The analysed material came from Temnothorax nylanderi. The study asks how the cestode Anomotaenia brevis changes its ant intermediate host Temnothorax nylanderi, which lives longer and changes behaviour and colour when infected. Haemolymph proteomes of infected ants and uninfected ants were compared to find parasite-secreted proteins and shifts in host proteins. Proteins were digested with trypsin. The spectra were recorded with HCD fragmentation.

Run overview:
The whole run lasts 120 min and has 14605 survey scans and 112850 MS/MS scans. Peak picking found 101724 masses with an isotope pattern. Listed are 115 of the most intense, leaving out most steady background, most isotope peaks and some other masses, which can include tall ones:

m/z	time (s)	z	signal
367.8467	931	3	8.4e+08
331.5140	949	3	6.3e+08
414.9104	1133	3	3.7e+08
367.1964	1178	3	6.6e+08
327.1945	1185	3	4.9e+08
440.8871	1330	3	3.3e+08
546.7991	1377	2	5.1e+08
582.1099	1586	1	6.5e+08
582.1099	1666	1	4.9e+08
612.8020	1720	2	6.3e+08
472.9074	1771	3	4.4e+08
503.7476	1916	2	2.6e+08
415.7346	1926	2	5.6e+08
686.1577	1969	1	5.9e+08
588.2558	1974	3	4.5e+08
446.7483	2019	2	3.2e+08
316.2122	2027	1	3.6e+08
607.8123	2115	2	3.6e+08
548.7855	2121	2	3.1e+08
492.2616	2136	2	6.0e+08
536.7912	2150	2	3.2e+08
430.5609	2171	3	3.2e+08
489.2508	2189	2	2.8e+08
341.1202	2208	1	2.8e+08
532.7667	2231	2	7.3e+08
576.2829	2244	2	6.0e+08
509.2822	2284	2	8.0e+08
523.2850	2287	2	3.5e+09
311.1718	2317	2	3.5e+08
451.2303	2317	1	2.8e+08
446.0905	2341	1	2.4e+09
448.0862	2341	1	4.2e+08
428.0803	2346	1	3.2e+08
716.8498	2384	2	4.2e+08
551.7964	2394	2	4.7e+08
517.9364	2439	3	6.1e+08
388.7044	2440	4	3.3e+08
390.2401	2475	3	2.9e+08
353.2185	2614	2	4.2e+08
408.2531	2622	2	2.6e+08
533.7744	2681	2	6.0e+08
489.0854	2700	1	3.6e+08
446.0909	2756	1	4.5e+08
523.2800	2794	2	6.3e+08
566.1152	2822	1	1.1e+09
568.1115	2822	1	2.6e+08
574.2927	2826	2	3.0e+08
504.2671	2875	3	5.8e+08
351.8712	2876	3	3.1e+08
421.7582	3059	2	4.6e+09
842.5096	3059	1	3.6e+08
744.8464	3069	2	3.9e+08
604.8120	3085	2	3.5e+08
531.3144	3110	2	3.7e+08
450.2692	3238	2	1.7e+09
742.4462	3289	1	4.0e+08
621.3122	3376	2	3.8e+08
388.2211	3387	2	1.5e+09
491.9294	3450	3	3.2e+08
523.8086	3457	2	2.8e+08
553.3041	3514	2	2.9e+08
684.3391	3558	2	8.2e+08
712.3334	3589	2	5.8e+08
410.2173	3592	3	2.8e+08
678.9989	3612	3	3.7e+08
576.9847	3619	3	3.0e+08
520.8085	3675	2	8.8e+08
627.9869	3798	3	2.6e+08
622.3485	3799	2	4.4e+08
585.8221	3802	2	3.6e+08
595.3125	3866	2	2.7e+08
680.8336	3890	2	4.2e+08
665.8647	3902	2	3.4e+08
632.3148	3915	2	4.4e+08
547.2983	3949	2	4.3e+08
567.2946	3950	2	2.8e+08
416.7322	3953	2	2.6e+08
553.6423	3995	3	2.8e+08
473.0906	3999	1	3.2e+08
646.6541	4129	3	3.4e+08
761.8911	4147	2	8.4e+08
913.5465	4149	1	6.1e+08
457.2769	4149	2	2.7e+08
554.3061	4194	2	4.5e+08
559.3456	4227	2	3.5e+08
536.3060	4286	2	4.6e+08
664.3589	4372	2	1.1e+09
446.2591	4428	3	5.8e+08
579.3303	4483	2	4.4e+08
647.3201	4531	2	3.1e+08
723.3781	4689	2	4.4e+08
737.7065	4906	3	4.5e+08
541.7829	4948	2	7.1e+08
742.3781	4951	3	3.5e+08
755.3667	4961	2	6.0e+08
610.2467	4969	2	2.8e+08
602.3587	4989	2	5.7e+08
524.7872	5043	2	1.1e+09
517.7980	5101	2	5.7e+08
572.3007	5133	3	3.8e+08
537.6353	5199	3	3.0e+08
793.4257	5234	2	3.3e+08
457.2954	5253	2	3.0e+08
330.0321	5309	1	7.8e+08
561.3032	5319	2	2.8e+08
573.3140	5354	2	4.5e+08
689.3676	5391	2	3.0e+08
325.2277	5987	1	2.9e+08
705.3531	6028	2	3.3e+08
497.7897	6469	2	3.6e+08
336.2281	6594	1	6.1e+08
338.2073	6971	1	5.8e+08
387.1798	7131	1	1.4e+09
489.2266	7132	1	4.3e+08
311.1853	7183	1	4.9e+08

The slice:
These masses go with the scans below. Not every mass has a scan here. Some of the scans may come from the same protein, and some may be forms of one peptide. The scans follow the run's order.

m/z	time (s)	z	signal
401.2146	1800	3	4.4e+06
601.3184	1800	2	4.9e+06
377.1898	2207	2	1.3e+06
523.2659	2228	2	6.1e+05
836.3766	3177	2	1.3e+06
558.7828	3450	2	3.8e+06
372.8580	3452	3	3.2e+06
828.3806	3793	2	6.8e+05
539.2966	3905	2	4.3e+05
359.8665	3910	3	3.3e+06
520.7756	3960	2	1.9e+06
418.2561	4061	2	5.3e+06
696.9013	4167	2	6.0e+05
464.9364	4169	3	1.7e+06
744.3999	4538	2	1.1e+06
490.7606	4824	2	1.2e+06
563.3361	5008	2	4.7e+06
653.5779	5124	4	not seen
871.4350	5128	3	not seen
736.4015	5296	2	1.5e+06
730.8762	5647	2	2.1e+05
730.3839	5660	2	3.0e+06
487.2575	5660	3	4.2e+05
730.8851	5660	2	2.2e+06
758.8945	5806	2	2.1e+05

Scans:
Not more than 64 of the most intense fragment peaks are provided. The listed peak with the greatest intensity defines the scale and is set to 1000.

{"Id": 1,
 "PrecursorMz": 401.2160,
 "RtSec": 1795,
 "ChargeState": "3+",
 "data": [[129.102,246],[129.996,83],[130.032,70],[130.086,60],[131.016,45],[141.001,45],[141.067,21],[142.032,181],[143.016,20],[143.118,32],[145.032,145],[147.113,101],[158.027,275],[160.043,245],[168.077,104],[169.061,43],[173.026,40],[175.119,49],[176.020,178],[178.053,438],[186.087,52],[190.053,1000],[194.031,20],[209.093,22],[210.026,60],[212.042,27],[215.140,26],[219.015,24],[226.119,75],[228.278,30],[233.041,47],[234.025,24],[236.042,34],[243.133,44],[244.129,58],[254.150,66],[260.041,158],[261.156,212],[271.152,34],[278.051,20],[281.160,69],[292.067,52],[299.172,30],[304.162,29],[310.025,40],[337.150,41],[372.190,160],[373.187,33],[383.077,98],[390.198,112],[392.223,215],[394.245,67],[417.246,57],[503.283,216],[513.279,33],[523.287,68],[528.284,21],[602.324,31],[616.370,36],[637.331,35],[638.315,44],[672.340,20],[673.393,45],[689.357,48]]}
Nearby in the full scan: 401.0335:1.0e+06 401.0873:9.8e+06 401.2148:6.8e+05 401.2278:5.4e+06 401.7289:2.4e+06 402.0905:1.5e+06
Plausible peptides: {"RNELSGQLER": "strong, 90%"}
From: Alpha,alpha-trehalose-phosphate synthase [UDP-forming] isoform X1 (LOC112454379, A0A6J1PQ94, Temnothorax curvispinosus)
Peak identities:
175.119: y1
271.152: b2
304.162: y2
417.246: y3
513.279: b4
528.284: y4-NH3
602.324: y5
689.357: y6

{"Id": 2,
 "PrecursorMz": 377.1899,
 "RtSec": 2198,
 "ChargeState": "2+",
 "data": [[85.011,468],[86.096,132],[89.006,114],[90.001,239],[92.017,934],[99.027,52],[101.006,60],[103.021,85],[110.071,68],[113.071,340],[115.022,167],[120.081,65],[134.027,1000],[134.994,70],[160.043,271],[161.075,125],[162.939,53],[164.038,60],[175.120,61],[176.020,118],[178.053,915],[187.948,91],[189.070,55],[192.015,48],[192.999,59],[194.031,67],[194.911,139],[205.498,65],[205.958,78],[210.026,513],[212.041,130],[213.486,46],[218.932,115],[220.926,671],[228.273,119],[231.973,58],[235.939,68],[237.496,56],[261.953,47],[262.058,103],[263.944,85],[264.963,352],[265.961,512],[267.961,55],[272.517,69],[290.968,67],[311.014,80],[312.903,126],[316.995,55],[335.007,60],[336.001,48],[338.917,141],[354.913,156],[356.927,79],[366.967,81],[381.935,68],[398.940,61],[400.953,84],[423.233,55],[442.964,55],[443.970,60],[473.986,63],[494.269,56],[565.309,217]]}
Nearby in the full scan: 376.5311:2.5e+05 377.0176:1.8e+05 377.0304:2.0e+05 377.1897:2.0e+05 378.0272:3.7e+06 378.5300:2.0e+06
Plausible peptides: {"GMAATFR": "strong, 90%"}
From: Alpha,alpha-trehalose-phosphate synthase [UDP-forming] isoform X1 (LOC112454379, A0A6J1PQ94, Temnothorax curvispinosus)
Peak identities:
120.081: imm. F
161.075: a2
175.120: y1
189.070: b2
423.233: y3
494.269: y4
565.309: y5

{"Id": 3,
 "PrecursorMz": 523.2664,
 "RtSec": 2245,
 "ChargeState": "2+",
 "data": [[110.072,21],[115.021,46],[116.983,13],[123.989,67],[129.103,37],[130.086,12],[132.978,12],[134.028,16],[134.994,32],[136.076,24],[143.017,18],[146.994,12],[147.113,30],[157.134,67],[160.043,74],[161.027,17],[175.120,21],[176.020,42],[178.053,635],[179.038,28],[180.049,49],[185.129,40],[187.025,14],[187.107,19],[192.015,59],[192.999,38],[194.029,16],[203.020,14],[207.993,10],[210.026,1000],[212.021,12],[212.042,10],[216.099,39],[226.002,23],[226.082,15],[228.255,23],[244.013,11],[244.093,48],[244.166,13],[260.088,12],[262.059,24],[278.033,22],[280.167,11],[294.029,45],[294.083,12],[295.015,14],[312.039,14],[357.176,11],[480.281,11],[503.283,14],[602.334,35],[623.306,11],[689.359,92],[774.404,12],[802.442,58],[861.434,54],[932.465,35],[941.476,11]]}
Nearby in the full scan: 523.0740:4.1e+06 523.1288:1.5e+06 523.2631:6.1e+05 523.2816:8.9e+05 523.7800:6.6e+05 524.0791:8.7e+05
Against scan 1, this peptide measures about 156.11 Da lighter. Shared peaks include scan 1's y1 and y6. Moved by the same mass: that scan's b4 to 357.176 (b3 here).
Plausible peptides: {"NELSGQLER": "strong, 90%"}
From: Alpha,alpha-trehalose-phosphate synthase [UDP-forming] isoform X1 (LOC112454379, A0A6J1PQ94, Temnothorax curvispinosus)
Peak identities:
175.120: y1
216.099: a2
226.082: b2-H2O
244.093: b2
357.176: b3
689.359: y6
802.442: y7

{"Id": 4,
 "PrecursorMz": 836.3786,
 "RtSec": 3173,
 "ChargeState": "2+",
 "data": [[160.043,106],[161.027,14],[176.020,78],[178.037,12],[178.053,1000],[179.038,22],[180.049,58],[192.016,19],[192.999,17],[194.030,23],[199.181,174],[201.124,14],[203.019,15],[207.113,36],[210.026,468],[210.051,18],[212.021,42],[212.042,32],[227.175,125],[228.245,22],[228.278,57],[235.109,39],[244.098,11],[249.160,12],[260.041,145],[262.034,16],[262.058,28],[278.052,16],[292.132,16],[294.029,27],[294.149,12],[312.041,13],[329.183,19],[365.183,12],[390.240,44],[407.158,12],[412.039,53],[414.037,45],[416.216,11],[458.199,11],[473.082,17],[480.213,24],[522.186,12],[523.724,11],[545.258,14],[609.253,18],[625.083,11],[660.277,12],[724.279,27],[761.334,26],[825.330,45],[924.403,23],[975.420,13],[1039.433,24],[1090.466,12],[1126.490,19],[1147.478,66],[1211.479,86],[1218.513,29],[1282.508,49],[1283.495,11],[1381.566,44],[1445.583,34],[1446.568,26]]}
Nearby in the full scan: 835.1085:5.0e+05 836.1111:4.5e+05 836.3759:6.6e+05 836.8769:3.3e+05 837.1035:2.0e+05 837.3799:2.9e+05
Plausible peptides: {"IIYAGDDVTDEDAM(+15.99)K": "very strong, 99%"}
From: Alpha,alpha-trehalose-phosphate synthase [UDP-forming] isoform X1 (LOC112454379, A0A6J1PQ94, Temnothorax curvispinosus)
Peak identities:
199.181: a2
227.175: b2
294.149: y2
365.183: y3
390.240: b3
416.216: y4-CH4SO
480.213: y4
545.258: y5-CH4SO
609.253: y5
724.279: y6
761.334: y7-CH4SO
825.330: y7
924.403: y8
975.420: y9-CH4SO
1039.433: y9
1147.478: y11-CH4SO
1211.479: y11
1218.513: y12-CH4SO
1282.508: y12
1445.583: y13

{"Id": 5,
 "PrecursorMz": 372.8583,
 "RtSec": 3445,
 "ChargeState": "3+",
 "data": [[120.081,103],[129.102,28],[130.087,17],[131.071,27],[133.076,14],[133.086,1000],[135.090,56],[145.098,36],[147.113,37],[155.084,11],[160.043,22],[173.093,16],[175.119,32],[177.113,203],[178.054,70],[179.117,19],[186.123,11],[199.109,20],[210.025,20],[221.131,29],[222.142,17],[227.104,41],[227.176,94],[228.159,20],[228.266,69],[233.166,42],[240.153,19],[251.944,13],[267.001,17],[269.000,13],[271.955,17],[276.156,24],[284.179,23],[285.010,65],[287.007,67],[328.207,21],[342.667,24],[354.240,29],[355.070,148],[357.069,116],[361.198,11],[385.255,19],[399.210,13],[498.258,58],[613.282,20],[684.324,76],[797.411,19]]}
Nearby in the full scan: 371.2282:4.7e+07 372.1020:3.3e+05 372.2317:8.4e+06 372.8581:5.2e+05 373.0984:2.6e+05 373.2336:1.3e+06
Plausible peptides: {"ATFIADHWR": "strong, 90%"}
From: Alpha,alpha-trehalose-phosphate synthase [UDP-forming] isoform X1 (LOC112454379, A0A6J1PQ94, Temnothorax curvispinosus)
Peak identities:
120.081: imm. F
145.098: a2
155.084: b2-H2O
173.093: b2
175.119: y1
342.667: y5++
361.198: y2
399.210: y6++
498.258: y3
613.282: y4
684.324: y5
797.411: y6

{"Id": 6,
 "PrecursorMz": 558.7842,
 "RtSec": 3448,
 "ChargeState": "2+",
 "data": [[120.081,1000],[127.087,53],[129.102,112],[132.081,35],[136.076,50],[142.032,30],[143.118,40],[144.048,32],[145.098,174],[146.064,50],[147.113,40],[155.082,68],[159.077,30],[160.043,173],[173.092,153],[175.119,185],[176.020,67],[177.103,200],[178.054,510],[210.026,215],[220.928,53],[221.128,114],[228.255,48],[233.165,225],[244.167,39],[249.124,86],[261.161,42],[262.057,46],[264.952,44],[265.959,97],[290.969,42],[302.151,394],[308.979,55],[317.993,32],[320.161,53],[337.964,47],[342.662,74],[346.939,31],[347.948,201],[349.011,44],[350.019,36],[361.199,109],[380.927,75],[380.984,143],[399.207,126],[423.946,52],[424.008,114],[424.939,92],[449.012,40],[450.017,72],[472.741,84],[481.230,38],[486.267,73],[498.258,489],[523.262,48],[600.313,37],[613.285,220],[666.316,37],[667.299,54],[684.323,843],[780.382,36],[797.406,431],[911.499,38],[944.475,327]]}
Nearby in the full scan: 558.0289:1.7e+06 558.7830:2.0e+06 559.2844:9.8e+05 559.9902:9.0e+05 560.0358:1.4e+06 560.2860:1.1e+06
The same neutral mass as scan 5, at another charge and at about the same time. Shared peaks include scan 5's y1, y2, y3, y4, y5, y5++, y6 and y6++.
Plausible peptides: {"ATFIADHWR": "very strong, 99%"}
From: Alpha,alpha-trehalose-phosphate synthase [UDP-forming] isoform X1 (LOC112454379, A0A6J1PQ94, Temnothorax curvispinosus)
Peak identities:
120.081: imm. F
145.098: a2
155.082: b2-H2O
173.092: b2
175.119: y1
221.128: TF-CO internal
233.165: FI-CO internal
249.124: TF internal
261.161: FI internal
302.151: b3-H2O
320.161: b3
342.662: y5++
361.199: y2
399.207: y6++
472.741: y7++
481.230: y3-NH3
486.267: b5-H2O
498.258: y3
523.262: y8++
613.285: y4
666.316: y5-H2O
667.299: y5-NH3
684.323: y5
780.382: y6-NH3
797.406: y6
944.475: y7

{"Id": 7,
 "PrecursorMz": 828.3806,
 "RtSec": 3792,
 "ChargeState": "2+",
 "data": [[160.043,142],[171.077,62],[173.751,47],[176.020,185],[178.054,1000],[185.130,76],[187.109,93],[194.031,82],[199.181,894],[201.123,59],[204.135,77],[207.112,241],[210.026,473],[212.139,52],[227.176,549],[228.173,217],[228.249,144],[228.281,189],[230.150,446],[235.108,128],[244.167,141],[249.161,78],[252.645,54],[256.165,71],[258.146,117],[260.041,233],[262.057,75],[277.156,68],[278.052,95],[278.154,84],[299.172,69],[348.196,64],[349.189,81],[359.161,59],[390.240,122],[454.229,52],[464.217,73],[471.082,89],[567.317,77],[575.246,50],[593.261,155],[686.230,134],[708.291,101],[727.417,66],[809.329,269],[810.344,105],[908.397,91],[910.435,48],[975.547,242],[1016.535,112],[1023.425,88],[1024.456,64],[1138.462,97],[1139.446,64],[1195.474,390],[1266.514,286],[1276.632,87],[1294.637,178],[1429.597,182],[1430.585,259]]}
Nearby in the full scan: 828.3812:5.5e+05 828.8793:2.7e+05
Against scan 4, this peptide measures about 16.00 Da lighter. The peaks in common include scan 4's b2 and b3. Moved by the same mass: that scan's y2 to 278.154, y3 to 349.189, y4 to 464.217, y5 to 593.261, y6 to 708.291.
Plausible peptides: {"IIYAGDDVTDEDAMK": "very strong, 99%"}
From: Alpha,alpha-trehalose-phosphate synthase [UDP-forming] isoform X1 (LOC112454379, A0A6J1PQ94, Temnothorax curvispinosus)
Peak identities:
199.181: a2
227.176: b2
278.154: y2
349.189: y3
390.240: b3
464.217: y4
575.246: y5-H2O
593.261: y5
708.291: y6
809.329: y7
908.397: y8
1023.425: y9
1138.462: y10
1195.474: y11
1266.514: y12
1429.597: y13

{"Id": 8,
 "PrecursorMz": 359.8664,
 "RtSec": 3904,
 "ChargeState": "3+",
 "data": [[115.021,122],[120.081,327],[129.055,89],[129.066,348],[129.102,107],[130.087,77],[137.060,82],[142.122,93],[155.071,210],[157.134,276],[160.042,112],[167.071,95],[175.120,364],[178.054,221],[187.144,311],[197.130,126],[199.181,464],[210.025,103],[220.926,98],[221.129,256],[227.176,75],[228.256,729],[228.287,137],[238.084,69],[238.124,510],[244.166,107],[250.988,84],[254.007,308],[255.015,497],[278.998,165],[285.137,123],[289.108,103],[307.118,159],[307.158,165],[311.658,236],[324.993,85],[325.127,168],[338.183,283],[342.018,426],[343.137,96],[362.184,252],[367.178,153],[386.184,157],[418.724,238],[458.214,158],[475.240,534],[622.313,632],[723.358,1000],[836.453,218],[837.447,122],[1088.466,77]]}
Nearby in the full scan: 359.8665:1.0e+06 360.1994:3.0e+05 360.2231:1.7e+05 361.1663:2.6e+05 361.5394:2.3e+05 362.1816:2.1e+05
Plausible peptides: {"GALLTFHYR": "very strong, 99%"}
From: Alpha,alpha-trehalose-phosphate synthase [UDP-forming] isoform X1 (LOC112454379, A0A6J1PQ94, Temnothorax curvispinosus)
Peak identities:
120.081: imm. F
129.066: b2
175.120: y1
199.181: LL-CO internal
227.176: LL internal
238.124: y3++
285.137: FH internal
311.658: y4++
338.183: y2
362.184: y5++
386.184: TFH internal
418.724: y6++
458.214: y3-NH3
475.240: y3
622.313: y4
723.358: y5
836.453: y6

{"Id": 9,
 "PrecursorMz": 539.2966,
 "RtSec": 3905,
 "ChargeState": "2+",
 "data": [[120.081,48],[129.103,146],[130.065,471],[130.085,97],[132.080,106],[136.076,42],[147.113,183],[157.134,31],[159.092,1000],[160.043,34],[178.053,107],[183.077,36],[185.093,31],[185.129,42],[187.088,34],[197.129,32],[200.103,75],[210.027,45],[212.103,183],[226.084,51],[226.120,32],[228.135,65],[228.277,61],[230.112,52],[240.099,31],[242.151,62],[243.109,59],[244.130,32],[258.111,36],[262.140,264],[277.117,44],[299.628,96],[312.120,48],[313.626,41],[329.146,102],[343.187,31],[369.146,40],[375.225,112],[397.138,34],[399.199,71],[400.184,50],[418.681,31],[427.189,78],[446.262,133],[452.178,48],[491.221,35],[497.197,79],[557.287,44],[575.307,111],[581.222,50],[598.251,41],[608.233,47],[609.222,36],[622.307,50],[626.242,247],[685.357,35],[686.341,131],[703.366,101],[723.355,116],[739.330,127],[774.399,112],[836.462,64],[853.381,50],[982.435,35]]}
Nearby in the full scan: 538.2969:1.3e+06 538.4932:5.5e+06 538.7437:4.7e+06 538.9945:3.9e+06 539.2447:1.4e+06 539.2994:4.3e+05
Plausible peptides: {"GALLTFHYR": "moderate, 70%"}
From: Alpha,alpha-trehalose-phosphate synthase [UDP-forming] isoform X1 (LOC112454379, A0A6J1PQ94, Temnothorax curvispinosus), if the peptide is right
Peak identities:
120.081: imm. F
136.076: imm. Y
242.151: b3
622.307: y4
723.355: y5

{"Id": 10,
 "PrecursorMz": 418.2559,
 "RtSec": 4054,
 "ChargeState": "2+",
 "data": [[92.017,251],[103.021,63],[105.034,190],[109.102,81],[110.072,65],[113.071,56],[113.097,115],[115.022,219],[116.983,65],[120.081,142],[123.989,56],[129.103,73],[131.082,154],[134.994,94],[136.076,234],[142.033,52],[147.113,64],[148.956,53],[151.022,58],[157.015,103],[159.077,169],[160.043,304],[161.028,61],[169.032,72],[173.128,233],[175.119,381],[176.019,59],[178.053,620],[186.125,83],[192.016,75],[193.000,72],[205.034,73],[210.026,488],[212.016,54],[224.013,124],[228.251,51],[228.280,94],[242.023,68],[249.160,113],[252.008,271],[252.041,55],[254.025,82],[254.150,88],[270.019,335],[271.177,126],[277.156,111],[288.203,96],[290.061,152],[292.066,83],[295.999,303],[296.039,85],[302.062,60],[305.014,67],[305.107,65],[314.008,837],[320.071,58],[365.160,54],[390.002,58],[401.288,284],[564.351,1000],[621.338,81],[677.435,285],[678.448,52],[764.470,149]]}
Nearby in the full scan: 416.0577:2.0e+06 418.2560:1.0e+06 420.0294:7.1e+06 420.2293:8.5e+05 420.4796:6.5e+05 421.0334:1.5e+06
Plausible peptides: {"ASIYILR": "very strong, 99%"}
From: Alpha,alpha-trehalose-phosphate synthase [UDP-forming] isoform X1 (LOC112454379, A0A6J1PQ94, Temnothorax curvispinosus)
Peak identities:
131.082: a2
136.076: imm. Y
159.077: b2
175.119: y1
254.150: b3-H2O
271.177: y2-NH3
288.203: y2
401.288: y3
564.351: y4
677.435: y5
764.470: y6

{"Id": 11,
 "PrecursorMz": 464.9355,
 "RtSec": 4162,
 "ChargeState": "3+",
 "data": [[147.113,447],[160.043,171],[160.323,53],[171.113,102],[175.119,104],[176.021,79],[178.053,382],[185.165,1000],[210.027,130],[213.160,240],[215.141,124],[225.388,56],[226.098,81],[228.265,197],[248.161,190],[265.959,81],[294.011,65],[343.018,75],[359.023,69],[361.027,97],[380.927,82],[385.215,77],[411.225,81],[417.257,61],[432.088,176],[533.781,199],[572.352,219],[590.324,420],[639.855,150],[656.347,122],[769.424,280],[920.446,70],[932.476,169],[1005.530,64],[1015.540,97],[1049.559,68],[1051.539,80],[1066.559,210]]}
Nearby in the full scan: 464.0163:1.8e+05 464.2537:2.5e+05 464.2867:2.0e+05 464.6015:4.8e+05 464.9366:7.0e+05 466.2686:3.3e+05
Plausible peptides: {"IVLGVDRLDYTK as its M+1 isotope": "very strong, 99%"}
From: Alpha,alpha-trehalose-phosphate synthase [UDP-forming] isoform X1 (LOC112454379, A0A6J1PQ94, Temnothorax curvispinosus)
Peak identities:
147.113: y1
171.113: LG internal
185.165: a2
213.160: b2
248.161: y2
411.225: y3
533.781: y9++
590.324: y10++
639.855: y11++
1066.559: y9

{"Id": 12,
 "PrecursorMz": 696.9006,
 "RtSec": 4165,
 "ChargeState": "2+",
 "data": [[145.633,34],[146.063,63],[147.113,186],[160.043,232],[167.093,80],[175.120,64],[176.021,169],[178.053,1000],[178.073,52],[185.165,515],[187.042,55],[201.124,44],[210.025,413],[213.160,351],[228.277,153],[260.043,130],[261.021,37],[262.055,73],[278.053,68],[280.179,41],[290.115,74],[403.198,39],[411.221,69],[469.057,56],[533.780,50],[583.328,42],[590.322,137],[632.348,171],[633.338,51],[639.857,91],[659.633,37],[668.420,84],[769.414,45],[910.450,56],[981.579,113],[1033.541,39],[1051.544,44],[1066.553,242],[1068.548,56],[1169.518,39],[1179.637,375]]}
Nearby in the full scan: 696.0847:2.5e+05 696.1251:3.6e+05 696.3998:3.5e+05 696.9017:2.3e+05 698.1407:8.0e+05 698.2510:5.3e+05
Plausible peptides: {"IVLGVDRLDYTK as its M+1 isotope": "very strong, 99%"}
From: Alpha,alpha-trehalose-phosphate synthase [UDP-forming] isoform X1 (LOC112454379, A0A6J1PQ94, Temnothorax curvispinosus)
Peak identities:
147.113: y1
185.165: a2
213.160: b2
411.221: y3
533.780: y9++
590.322: y10++
639.857: y11++
981.579: b9
1066.553: y9
1179.637: y10

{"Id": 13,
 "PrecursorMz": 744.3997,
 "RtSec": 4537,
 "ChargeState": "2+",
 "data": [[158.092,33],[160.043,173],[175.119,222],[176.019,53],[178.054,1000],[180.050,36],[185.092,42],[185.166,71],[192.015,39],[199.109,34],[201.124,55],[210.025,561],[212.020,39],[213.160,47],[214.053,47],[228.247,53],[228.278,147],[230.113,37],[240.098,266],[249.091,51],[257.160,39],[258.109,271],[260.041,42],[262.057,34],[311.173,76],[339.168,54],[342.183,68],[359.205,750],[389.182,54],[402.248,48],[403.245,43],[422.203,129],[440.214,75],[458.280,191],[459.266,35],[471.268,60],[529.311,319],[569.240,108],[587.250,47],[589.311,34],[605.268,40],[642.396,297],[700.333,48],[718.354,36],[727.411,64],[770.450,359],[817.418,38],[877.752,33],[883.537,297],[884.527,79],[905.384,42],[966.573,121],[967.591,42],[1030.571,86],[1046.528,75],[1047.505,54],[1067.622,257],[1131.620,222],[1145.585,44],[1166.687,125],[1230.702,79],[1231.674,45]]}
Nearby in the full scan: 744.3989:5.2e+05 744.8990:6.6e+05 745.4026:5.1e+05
Plausible peptides: {"EQVTM(+15.99)LQIAVPSR": "very strong, 99%"}
From: Alpha,alpha-trehalose-phosphate synthase [UDP-forming] isoform X1 (LOC112454379, A0A6J1PQ94, Temnothorax curvispinosus)
Peak identities:
158.092: y1-NH3
175.119: y1
185.092: PS internal
201.124: VT internal
230.113: a2
240.098: b2-H2O
249.091: TM(+15.99) internal
258.109: b2
339.168: b3-H2O
342.183: y3-NH3
359.205: y3
440.214: b4-H2O
458.280: y4
529.311: y5
587.250: b5-H2O
605.268: b5
642.396: y6
700.333: b6-H2O
718.354: b6
770.450: y7
883.537: y8
966.573: y9-CH4SO
1030.571: y9
1067.622: y10-CH4SO
1131.620: y10
1166.687: y11-CH4SO
1230.702: y11

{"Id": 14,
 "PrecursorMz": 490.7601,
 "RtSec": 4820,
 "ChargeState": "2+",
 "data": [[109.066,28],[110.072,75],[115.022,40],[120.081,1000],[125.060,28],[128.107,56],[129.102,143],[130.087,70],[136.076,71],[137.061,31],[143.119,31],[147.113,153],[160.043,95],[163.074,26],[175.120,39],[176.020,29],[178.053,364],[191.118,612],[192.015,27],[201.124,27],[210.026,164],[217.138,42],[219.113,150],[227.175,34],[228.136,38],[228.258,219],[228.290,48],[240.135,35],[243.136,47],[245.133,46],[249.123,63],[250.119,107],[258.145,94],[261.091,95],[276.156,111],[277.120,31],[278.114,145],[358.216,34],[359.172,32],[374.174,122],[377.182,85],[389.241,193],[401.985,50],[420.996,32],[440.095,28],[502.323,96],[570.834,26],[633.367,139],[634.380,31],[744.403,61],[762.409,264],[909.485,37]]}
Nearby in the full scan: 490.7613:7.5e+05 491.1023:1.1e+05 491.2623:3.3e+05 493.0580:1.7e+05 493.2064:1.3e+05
Plausible peptides: {"AFEMLLEK": "very strong, 99%"}
From: Alpha,alpha-trehalose-phosphate synthase [UDP-forming] isoform X1 (LOC112454379, A0A6J1PQ94, Temnothorax curvispinosus)
Peak identities:
120.081: imm. F
129.102: y1-H2O
130.087: y1-NH3
147.113: y1
191.118: a2
217.138: ML-CO internal
219.113: b2
227.175: LL internal
243.136: LE internal
245.133: ML internal
249.123: FE-CO internal
258.145: y2-H2O
261.091: EM internal
276.156: y2
277.120: FE internal
358.216: MLL internal
374.174: EML internal
389.241: y3
502.323: y4
633.367: y5
744.403: y6-H2O
762.409: y6
909.485: y7

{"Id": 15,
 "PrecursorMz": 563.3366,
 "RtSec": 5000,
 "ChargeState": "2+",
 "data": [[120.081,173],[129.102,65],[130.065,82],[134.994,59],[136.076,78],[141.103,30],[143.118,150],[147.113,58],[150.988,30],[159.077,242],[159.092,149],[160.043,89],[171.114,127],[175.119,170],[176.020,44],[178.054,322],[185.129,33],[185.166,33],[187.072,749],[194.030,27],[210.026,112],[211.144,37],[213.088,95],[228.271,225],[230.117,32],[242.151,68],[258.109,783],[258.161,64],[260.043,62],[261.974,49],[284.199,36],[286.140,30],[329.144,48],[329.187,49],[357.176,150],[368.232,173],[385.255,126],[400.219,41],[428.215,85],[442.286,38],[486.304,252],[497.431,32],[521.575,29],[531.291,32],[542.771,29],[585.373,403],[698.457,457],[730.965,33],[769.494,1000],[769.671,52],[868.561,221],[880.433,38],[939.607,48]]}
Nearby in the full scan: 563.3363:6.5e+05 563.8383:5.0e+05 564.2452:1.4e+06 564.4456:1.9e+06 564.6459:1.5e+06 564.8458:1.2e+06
Plausible peptides: {"DAAVALVTPLR": "very strong, 99%"}
From: Alpha,alpha-trehalose-phosphate synthase [UDP-forming] isoform X1 (LOC112454379, A0A6J1PQ94, Temnothorax curvispinosus)
Peak identities:
143.118: AV-CO internal
159.077: a2
171.114: AV internal
175.119: y1
185.129: AL internal
187.072: b2
211.144: PL internal
242.151: AAV internal
258.109: b3
284.199: VAL internal
357.176: b4
368.232: y3-NH3
385.255: y3
400.219: a5
428.215: b5
486.304: y4
585.373: y5
698.457: y6
769.494: y7
868.561: y8
939.607: y9

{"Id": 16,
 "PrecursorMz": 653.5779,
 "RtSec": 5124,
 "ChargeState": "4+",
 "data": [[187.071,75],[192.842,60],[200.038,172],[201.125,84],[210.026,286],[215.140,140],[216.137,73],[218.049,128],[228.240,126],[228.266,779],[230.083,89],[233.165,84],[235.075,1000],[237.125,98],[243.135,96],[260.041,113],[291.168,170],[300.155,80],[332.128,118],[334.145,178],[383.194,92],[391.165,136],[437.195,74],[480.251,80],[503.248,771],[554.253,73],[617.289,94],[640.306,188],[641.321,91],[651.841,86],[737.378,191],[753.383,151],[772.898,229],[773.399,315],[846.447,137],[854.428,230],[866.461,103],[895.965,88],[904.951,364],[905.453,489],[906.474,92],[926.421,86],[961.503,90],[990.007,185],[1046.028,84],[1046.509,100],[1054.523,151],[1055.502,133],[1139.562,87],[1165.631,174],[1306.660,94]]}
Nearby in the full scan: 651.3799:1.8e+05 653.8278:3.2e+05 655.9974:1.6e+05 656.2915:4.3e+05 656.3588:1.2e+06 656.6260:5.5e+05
Plausible peptides: {"SM(+15.99)VGIEGITYAGNHGLEILHPDGSK": "very strong, 99%"}
From: Alpha,alpha-trehalose-phosphate synthase [UDP-forming] isoform X1 (LOC112454379, A0A6J1PQ94, Temnothorax curvispinosus)
Peak identities:
187.071: EG internal
215.140: IT internal
216.137: y2-H2O
235.075: b2
243.135: IE internal
291.168: y3
300.155: GIE internal
334.145: b3
391.165: b4
503.248: y5
640.306: y6
641.321: y18+++
651.841: y12++
737.378: y14++
753.383: y7
772.898: y15++
773.399: y15++ iso1
854.428: y16++
866.461: y8
904.951: y17++
905.453: y17++ iso1
961.503: y18++
990.007: y19++
1046.028: b20-H2O++
1046.509: b20-NH3++
1054.523: y20++
1139.562: y22++
1165.631: y11

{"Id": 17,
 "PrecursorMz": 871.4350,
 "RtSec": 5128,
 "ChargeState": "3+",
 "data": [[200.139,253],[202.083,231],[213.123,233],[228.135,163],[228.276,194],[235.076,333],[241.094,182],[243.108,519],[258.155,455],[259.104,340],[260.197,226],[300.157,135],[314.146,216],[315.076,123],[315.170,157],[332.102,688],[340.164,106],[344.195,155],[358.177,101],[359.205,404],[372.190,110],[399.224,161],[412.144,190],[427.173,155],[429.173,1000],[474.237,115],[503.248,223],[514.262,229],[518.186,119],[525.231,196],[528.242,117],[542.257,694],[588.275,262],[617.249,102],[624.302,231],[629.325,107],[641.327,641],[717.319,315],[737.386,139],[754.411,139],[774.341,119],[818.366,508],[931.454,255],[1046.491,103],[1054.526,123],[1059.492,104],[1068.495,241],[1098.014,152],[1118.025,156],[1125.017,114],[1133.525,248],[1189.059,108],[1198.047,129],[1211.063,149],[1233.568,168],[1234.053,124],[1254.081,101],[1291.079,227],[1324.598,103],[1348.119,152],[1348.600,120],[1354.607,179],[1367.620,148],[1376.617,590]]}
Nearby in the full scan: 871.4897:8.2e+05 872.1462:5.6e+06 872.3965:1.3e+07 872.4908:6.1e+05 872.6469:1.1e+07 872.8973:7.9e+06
Plausible peptides: {"SM(+15.99)VGIEGITYAGNHGLEILHPDGSK as its M+1 isotope": "very weak, 35%"}
From: Alpha,alpha-trehalose-phosphate synthase [UDP-forming] isoform X1 (LOC112454379, A0A6J1PQ94, Temnothorax curvispinosus), if the peptide is right
Peak identities:
235.076: b2
503.248: y5
737.386: y14++
1046.491: b20-NH3++
1054.526: y20++

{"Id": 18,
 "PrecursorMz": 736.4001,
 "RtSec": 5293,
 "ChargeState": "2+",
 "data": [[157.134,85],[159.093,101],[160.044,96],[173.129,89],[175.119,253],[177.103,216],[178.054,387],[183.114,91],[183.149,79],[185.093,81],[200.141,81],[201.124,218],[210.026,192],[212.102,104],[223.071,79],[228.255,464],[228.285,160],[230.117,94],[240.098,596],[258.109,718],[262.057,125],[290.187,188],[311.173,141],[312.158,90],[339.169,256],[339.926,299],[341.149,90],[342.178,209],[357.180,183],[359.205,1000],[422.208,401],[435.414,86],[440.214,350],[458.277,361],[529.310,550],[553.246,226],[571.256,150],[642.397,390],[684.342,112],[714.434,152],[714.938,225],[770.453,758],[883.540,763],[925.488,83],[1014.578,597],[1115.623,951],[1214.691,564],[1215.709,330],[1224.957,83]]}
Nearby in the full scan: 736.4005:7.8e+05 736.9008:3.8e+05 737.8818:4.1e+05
Relative to scan 13, the neutral mass is about 16.00 Da lighter. Recurring here: scan 13's b2, y1, y3, y4, y5, y6, y7 and y8. Shifted by that mass: that scan's y9 to 1014.578, y10 to 1115.623, y11 to 1214.691.
Plausible peptides: {"EQVTMLQIAVPSR": "very strong, 99%"}
From: Alpha,alpha-trehalose-phosphate synthase [UDP-forming] isoform X1 (LOC112454379, A0A6J1PQ94, Temnothorax curvispinosus)
Peak identities:
173.129: VT-CO internal
175.119: y1
183.114: VT-H2O internal
185.093: PS internal
201.124: VT internal
230.117: a2
240.098: b2-H2O
258.109: b2
339.169: b3-H2O
342.178: y3-NH3
357.180: b3
359.205: y3
440.214: b4-H2O
458.277: y4
529.310: y5
571.256: b5-H2O
642.397: y6
684.342: b6-H2O
770.453: y7
883.540: y8
925.488: b8-H2O
1014.578: y9
1115.623: y10
1214.691: y11

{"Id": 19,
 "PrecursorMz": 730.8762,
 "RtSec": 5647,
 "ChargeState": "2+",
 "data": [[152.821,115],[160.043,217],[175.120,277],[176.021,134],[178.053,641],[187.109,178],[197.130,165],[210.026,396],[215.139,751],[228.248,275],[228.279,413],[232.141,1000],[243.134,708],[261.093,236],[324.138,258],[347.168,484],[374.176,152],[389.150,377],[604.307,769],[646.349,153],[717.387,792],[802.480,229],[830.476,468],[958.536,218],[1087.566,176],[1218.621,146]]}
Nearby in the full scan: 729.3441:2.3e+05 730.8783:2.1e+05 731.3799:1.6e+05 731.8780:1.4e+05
Plausible peptides: {"LEMEQLIGSIN(+0.98)GR": "very strong, 99%"}
From: Alpha,alpha-trehalose-phosphate synthase [UDP-forming] isoform X1 (LOC112454379, A0A6J1PQ94, Temnothorax curvispinosus)
Peak identities:
175.120: y1
215.139: a2
232.141: y2
243.134: b2
261.093: EM internal
347.168: y3
374.176: b3
389.150: MEQ internal
604.307: y6
717.387: y7
830.476: y8
958.536: y9
1087.566: y10
1218.621: y11

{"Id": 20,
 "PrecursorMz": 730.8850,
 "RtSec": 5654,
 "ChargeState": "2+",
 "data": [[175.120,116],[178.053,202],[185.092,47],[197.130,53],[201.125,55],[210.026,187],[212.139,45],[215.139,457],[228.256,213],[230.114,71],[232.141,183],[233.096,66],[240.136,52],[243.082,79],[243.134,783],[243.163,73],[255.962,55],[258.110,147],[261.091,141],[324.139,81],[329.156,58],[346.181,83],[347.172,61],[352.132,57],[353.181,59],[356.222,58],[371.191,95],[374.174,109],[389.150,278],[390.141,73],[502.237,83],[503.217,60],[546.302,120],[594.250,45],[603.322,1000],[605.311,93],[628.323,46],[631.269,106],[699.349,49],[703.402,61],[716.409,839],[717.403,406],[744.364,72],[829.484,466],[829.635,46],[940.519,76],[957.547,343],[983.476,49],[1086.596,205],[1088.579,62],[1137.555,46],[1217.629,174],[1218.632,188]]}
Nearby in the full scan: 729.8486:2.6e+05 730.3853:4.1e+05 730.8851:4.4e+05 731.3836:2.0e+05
Plausible peptides: {"LEMEQLIGSINGR as its M+1 isotope": "very strong, 99%"}
From: Alpha,alpha-trehalose-phosphate synthase [UDP-forming] isoform X1 (LOC112454379, A0A6J1PQ94, Temnothorax curvispinosus)
Peak identities:
175.120: y1
201.125: SI internal
215.139: a2
230.114: EQ-CO internal
232.141: y2
233.096: EM-CO internal
243.082: EM-H2O internal
243.134: b2
258.110: EQ internal
261.091: EM internal
329.156: y3-NH3
346.181: y3
353.181: EQL-H2O internal
371.191: EQL internal
374.174: b3
389.150: MEQ internal
502.237: MEQL internal
503.217: b4
546.302: y5
603.322: y6
631.269: b5
716.409: y7
744.364: b6
829.484: y8
940.519: y9-NH3
957.547: y9
983.476: b9-H2O
1086.596: y10
1217.629: y11
1218.632: y11 iso1

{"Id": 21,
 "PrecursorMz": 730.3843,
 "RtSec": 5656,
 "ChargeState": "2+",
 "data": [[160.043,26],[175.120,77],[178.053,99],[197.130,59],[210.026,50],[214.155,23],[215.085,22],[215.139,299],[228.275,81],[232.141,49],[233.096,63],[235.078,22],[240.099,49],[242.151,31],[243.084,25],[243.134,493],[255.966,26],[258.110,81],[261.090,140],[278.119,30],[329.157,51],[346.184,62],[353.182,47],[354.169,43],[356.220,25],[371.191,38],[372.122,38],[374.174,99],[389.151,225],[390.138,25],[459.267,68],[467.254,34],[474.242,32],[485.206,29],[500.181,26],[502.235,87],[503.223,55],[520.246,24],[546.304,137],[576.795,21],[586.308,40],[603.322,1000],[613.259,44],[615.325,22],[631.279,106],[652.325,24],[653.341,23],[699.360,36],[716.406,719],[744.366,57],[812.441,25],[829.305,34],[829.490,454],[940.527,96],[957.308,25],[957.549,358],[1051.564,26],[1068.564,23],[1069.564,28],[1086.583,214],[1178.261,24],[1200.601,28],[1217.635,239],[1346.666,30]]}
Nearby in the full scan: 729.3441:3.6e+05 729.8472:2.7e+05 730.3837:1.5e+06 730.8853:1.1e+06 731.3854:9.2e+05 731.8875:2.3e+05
Relative to scan 19, this peptide measures about 0.98 Da lighter. Recurring here: that scan's b2, b3, y1 and y2. Shifted by that mass: that scan's y3 to 346.184, y6 to 603.322, y7 to 716.406, y8 to 829.490, y9 to 957.549.
Plausible peptides: {"LEMEQLIGSINGR": "very strong, 99%"}
From: Alpha,alpha-trehalose-phosphate synthase [UDP-forming] isoform X1 (LOC112454379, A0A6J1PQ94, Temnothorax curvispinosus)
Peak identities:
175.120: y1
214.155: QL-CO internal
215.139: a2
232.141: y2
233.096: EM-CO internal
240.099: EQ-H2O internal
242.151: QL internal
243.134: b2
258.110: EQ internal
261.090: EM internal
329.157: y3-NH3
346.184: y3
353.182: EQL-H2O internal
371.191: EQL internal
374.174: b3
389.151: MEQ internal
459.267: y4
485.206: b4-H2O
502.235: MEQL internal
503.223: b4
546.304: y5
603.322: y6
613.259: b5-H2O
631.279: b5
716.406: y7
744.366: b6
829.490: y8
940.527: y9-NH3
957.549: y9
1069.564: y10-NH3
1086.583: y10
1200.601: y11-NH3
1217.635: y11
1346.666: y12

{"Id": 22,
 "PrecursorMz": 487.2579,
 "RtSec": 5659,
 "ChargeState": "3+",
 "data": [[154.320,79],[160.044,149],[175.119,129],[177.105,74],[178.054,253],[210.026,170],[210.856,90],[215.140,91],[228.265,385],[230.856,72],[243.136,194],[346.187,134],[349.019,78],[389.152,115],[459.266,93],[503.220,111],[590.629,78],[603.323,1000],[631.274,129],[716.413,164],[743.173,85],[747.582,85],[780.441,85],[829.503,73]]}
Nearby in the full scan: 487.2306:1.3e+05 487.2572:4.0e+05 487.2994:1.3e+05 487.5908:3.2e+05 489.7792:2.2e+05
The same neutral mass as scan 21, at another charge and at about the same time. Recurring here: scan 21's b4, b5, y1, y3, y4, y6, y7 and y8.
Plausible peptides: {"LEMEQLIGSINGR": "very strong, 99%"}
From: Alpha,alpha-trehalose-phosphate synthase [UDP-forming] isoform X1 (LOC112454379, A0A6J1PQ94, Temnothorax curvispinosus)
Peak identities:
175.119: y1
215.140: a2
243.136: b2
346.187: y3
389.152: MEQ internal
459.266: y4
503.220: b4
603.323: y6
631.274: b5
716.413: y7
829.503: y8

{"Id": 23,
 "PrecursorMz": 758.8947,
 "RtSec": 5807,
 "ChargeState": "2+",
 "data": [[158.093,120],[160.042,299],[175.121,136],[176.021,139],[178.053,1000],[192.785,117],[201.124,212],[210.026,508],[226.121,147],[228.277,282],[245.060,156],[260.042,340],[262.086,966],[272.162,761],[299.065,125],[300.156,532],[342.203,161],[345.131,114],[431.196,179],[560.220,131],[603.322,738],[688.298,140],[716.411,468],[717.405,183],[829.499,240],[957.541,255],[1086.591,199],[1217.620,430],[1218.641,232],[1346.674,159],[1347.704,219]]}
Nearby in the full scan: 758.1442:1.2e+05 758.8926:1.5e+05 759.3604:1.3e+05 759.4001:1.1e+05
Compared with scan 21, this peptide measures about 57.02 Da heavier. Recurring here: scan 21's y1, y6, y7, y8, y9, y10 and y12. Shifted by that mass: that scan's b2 to 300.156, b3 to 431.196, b5 to 688.298.
Plausible peptides: {"(+57.02)-LEMEQLIGSINGR": "moderate, 80%"}
From: Alpha,alpha-trehalose-phosphate synthase [UDP-forming] isoform X1 (LOC112454379, A0A6J1PQ94, Temnothorax curvispinosus), if the peptide is right
Peak identities:
158.093: y1-NH3
175.121: y1
201.124: SI internal
272.162: a2
300.156: b2
431.196: b3
603.322: y6
688.298: b5
716.411: y7
829.499: y8
957.541: y9
1086.591: y10
1346.674: y12

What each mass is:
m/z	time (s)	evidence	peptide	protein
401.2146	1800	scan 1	RNELSGQLER	Alpha,alpha-trehalose-phosphate synthase [UDP-forming] isoform X1 (A0A6J1PQ94)
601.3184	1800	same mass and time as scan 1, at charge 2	RNELSGQLER	Alpha,alpha-trehalose-phosphate synthase [UDP-forming] isoform X1 (A0A6J1PQ94)
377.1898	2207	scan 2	GMAATFR	Alpha,alpha-trehalose-phosphate synthase [UDP-forming] isoform X1 (A0A6J1PQ94)
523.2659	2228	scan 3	NELSGQLER	Alpha,alpha-trehalose-phosphate synthase [UDP-forming] isoform X1 (A0A6J1PQ94)
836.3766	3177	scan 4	IIYAGDDVTDEDAM(+15.99)K	Alpha,alpha-trehalose-phosphate synthase [UDP-forming] isoform X1 (A0A6J1PQ94)
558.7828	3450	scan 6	ATFIADHWR	Alpha,alpha-trehalose-phosphate synthase [UDP-forming] isoform X1 (A0A6J1PQ94)
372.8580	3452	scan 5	ATFIADHWR	Alpha,alpha-trehalose-phosphate synthase [UDP-forming] isoform X1 (A0A6J1PQ94)
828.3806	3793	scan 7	IIYAGDDVTDEDAMK	Alpha,alpha-trehalose-phosphate synthase [UDP-forming] isoform X1 (A0A6J1PQ94)
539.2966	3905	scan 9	GALLTFHYR (uncertain)	Alpha,alpha-trehalose-phosphate synthase [UDP-forming] isoform X1 (A0A6J1PQ94), if the peptide is right
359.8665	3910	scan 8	GALLTFHYR	Alpha,alpha-trehalose-phosphate synthase [UDP-forming] isoform X1 (A0A6J1PQ94)
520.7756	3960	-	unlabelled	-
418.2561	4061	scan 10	ASIYILR	Alpha,alpha-trehalose-phosphate synthase [UDP-forming] isoform X1 (A0A6J1PQ94)
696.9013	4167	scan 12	IVLGVDRLDYTK as its M+1 isotope	Alpha,alpha-trehalose-phosphate synthase [UDP-forming] isoform X1 (A0A6J1PQ94)
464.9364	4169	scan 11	IVLGVDRLDYTK as its M+1 isotope	Alpha,alpha-trehalose-phosphate synthase [UDP-forming] isoform X1 (A0A6J1PQ94)
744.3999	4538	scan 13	EQVTM(+15.99)LQIAVPSR	Alpha,alpha-trehalose-phosphate synthase [UDP-forming] isoform X1 (A0A6J1PQ94)
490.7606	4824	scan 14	AFEMLLEK	Alpha,alpha-trehalose-phosphate synthase [UDP-forming] isoform X1 (A0A6J1PQ94)
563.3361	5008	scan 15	DAAVALVTPLR	Alpha,alpha-trehalose-phosphate synthase [UDP-forming] isoform X1 (A0A6J1PQ94)
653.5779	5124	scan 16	SM(+15.99)VGIEGITYAGNHGLEILHPDGSK	Alpha,alpha-trehalose-phosphate synthase [UDP-forming] isoform X1 (A0A6J1PQ94)
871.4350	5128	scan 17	SM(+15.99)VGIEGITYAGNHGLEILHPDGSK as its M+1 isotope (only a guess)	Alpha,alpha-trehalose-phosphate synthase [UDP-forming] isoform X1 (A0A6J1PQ94), if the peptide is right
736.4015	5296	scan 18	EQVTMLQIAVPSR	Alpha,alpha-trehalose-phosphate synthase [UDP-forming] isoform X1 (A0A6J1PQ94)
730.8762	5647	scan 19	LEMEQLIGSIN(+0.98)GR	Alpha,alpha-trehalose-phosphate synthase [UDP-forming] isoform X1 (A0A6J1PQ94)
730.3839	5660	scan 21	LEMEQLIGSINGR	Alpha,alpha-trehalose-phosphate synthase [UDP-forming] isoform X1 (A0A6J1PQ94)
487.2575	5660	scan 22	LEMEQLIGSINGR	Alpha,alpha-trehalose-phosphate synthase [UDP-forming] isoform X1 (A0A6J1PQ94)
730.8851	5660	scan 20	LEMEQLIGSINGR as its M+1 isotope	Alpha,alpha-trehalose-phosphate synthase [UDP-forming] isoform X1 (A0A6J1PQ94)
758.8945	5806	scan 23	(+57.02)-LEMEQLIGSINGR (uncertain)	Alpha,alpha-trehalose-phosphate synthase [UDP-forming] isoform X1 (A0A6J1PQ94), if the peptide is right

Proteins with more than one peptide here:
- Scans 1, 2, 3, 4, 5, 6, 7, 8, 10, 11, 12, 13, 14, 15, 16, 18, 19, 20, 21 and 22: 13 peptides of Alpha,alpha-trehalose-phosphate synthase [UDP-forming] isoform X1 (LOC112454379, A0A6J1PQ94, Temnothorax curvispinosus). These scans cover residues 28-37, 126-134, 296-307, 315-322, 328-340, 351-363, 390-400, 580-604, 639-647, 692-698, 711-725 and 729-735 of its 807 residues. Scans 9, 17 and 23 may belong here too.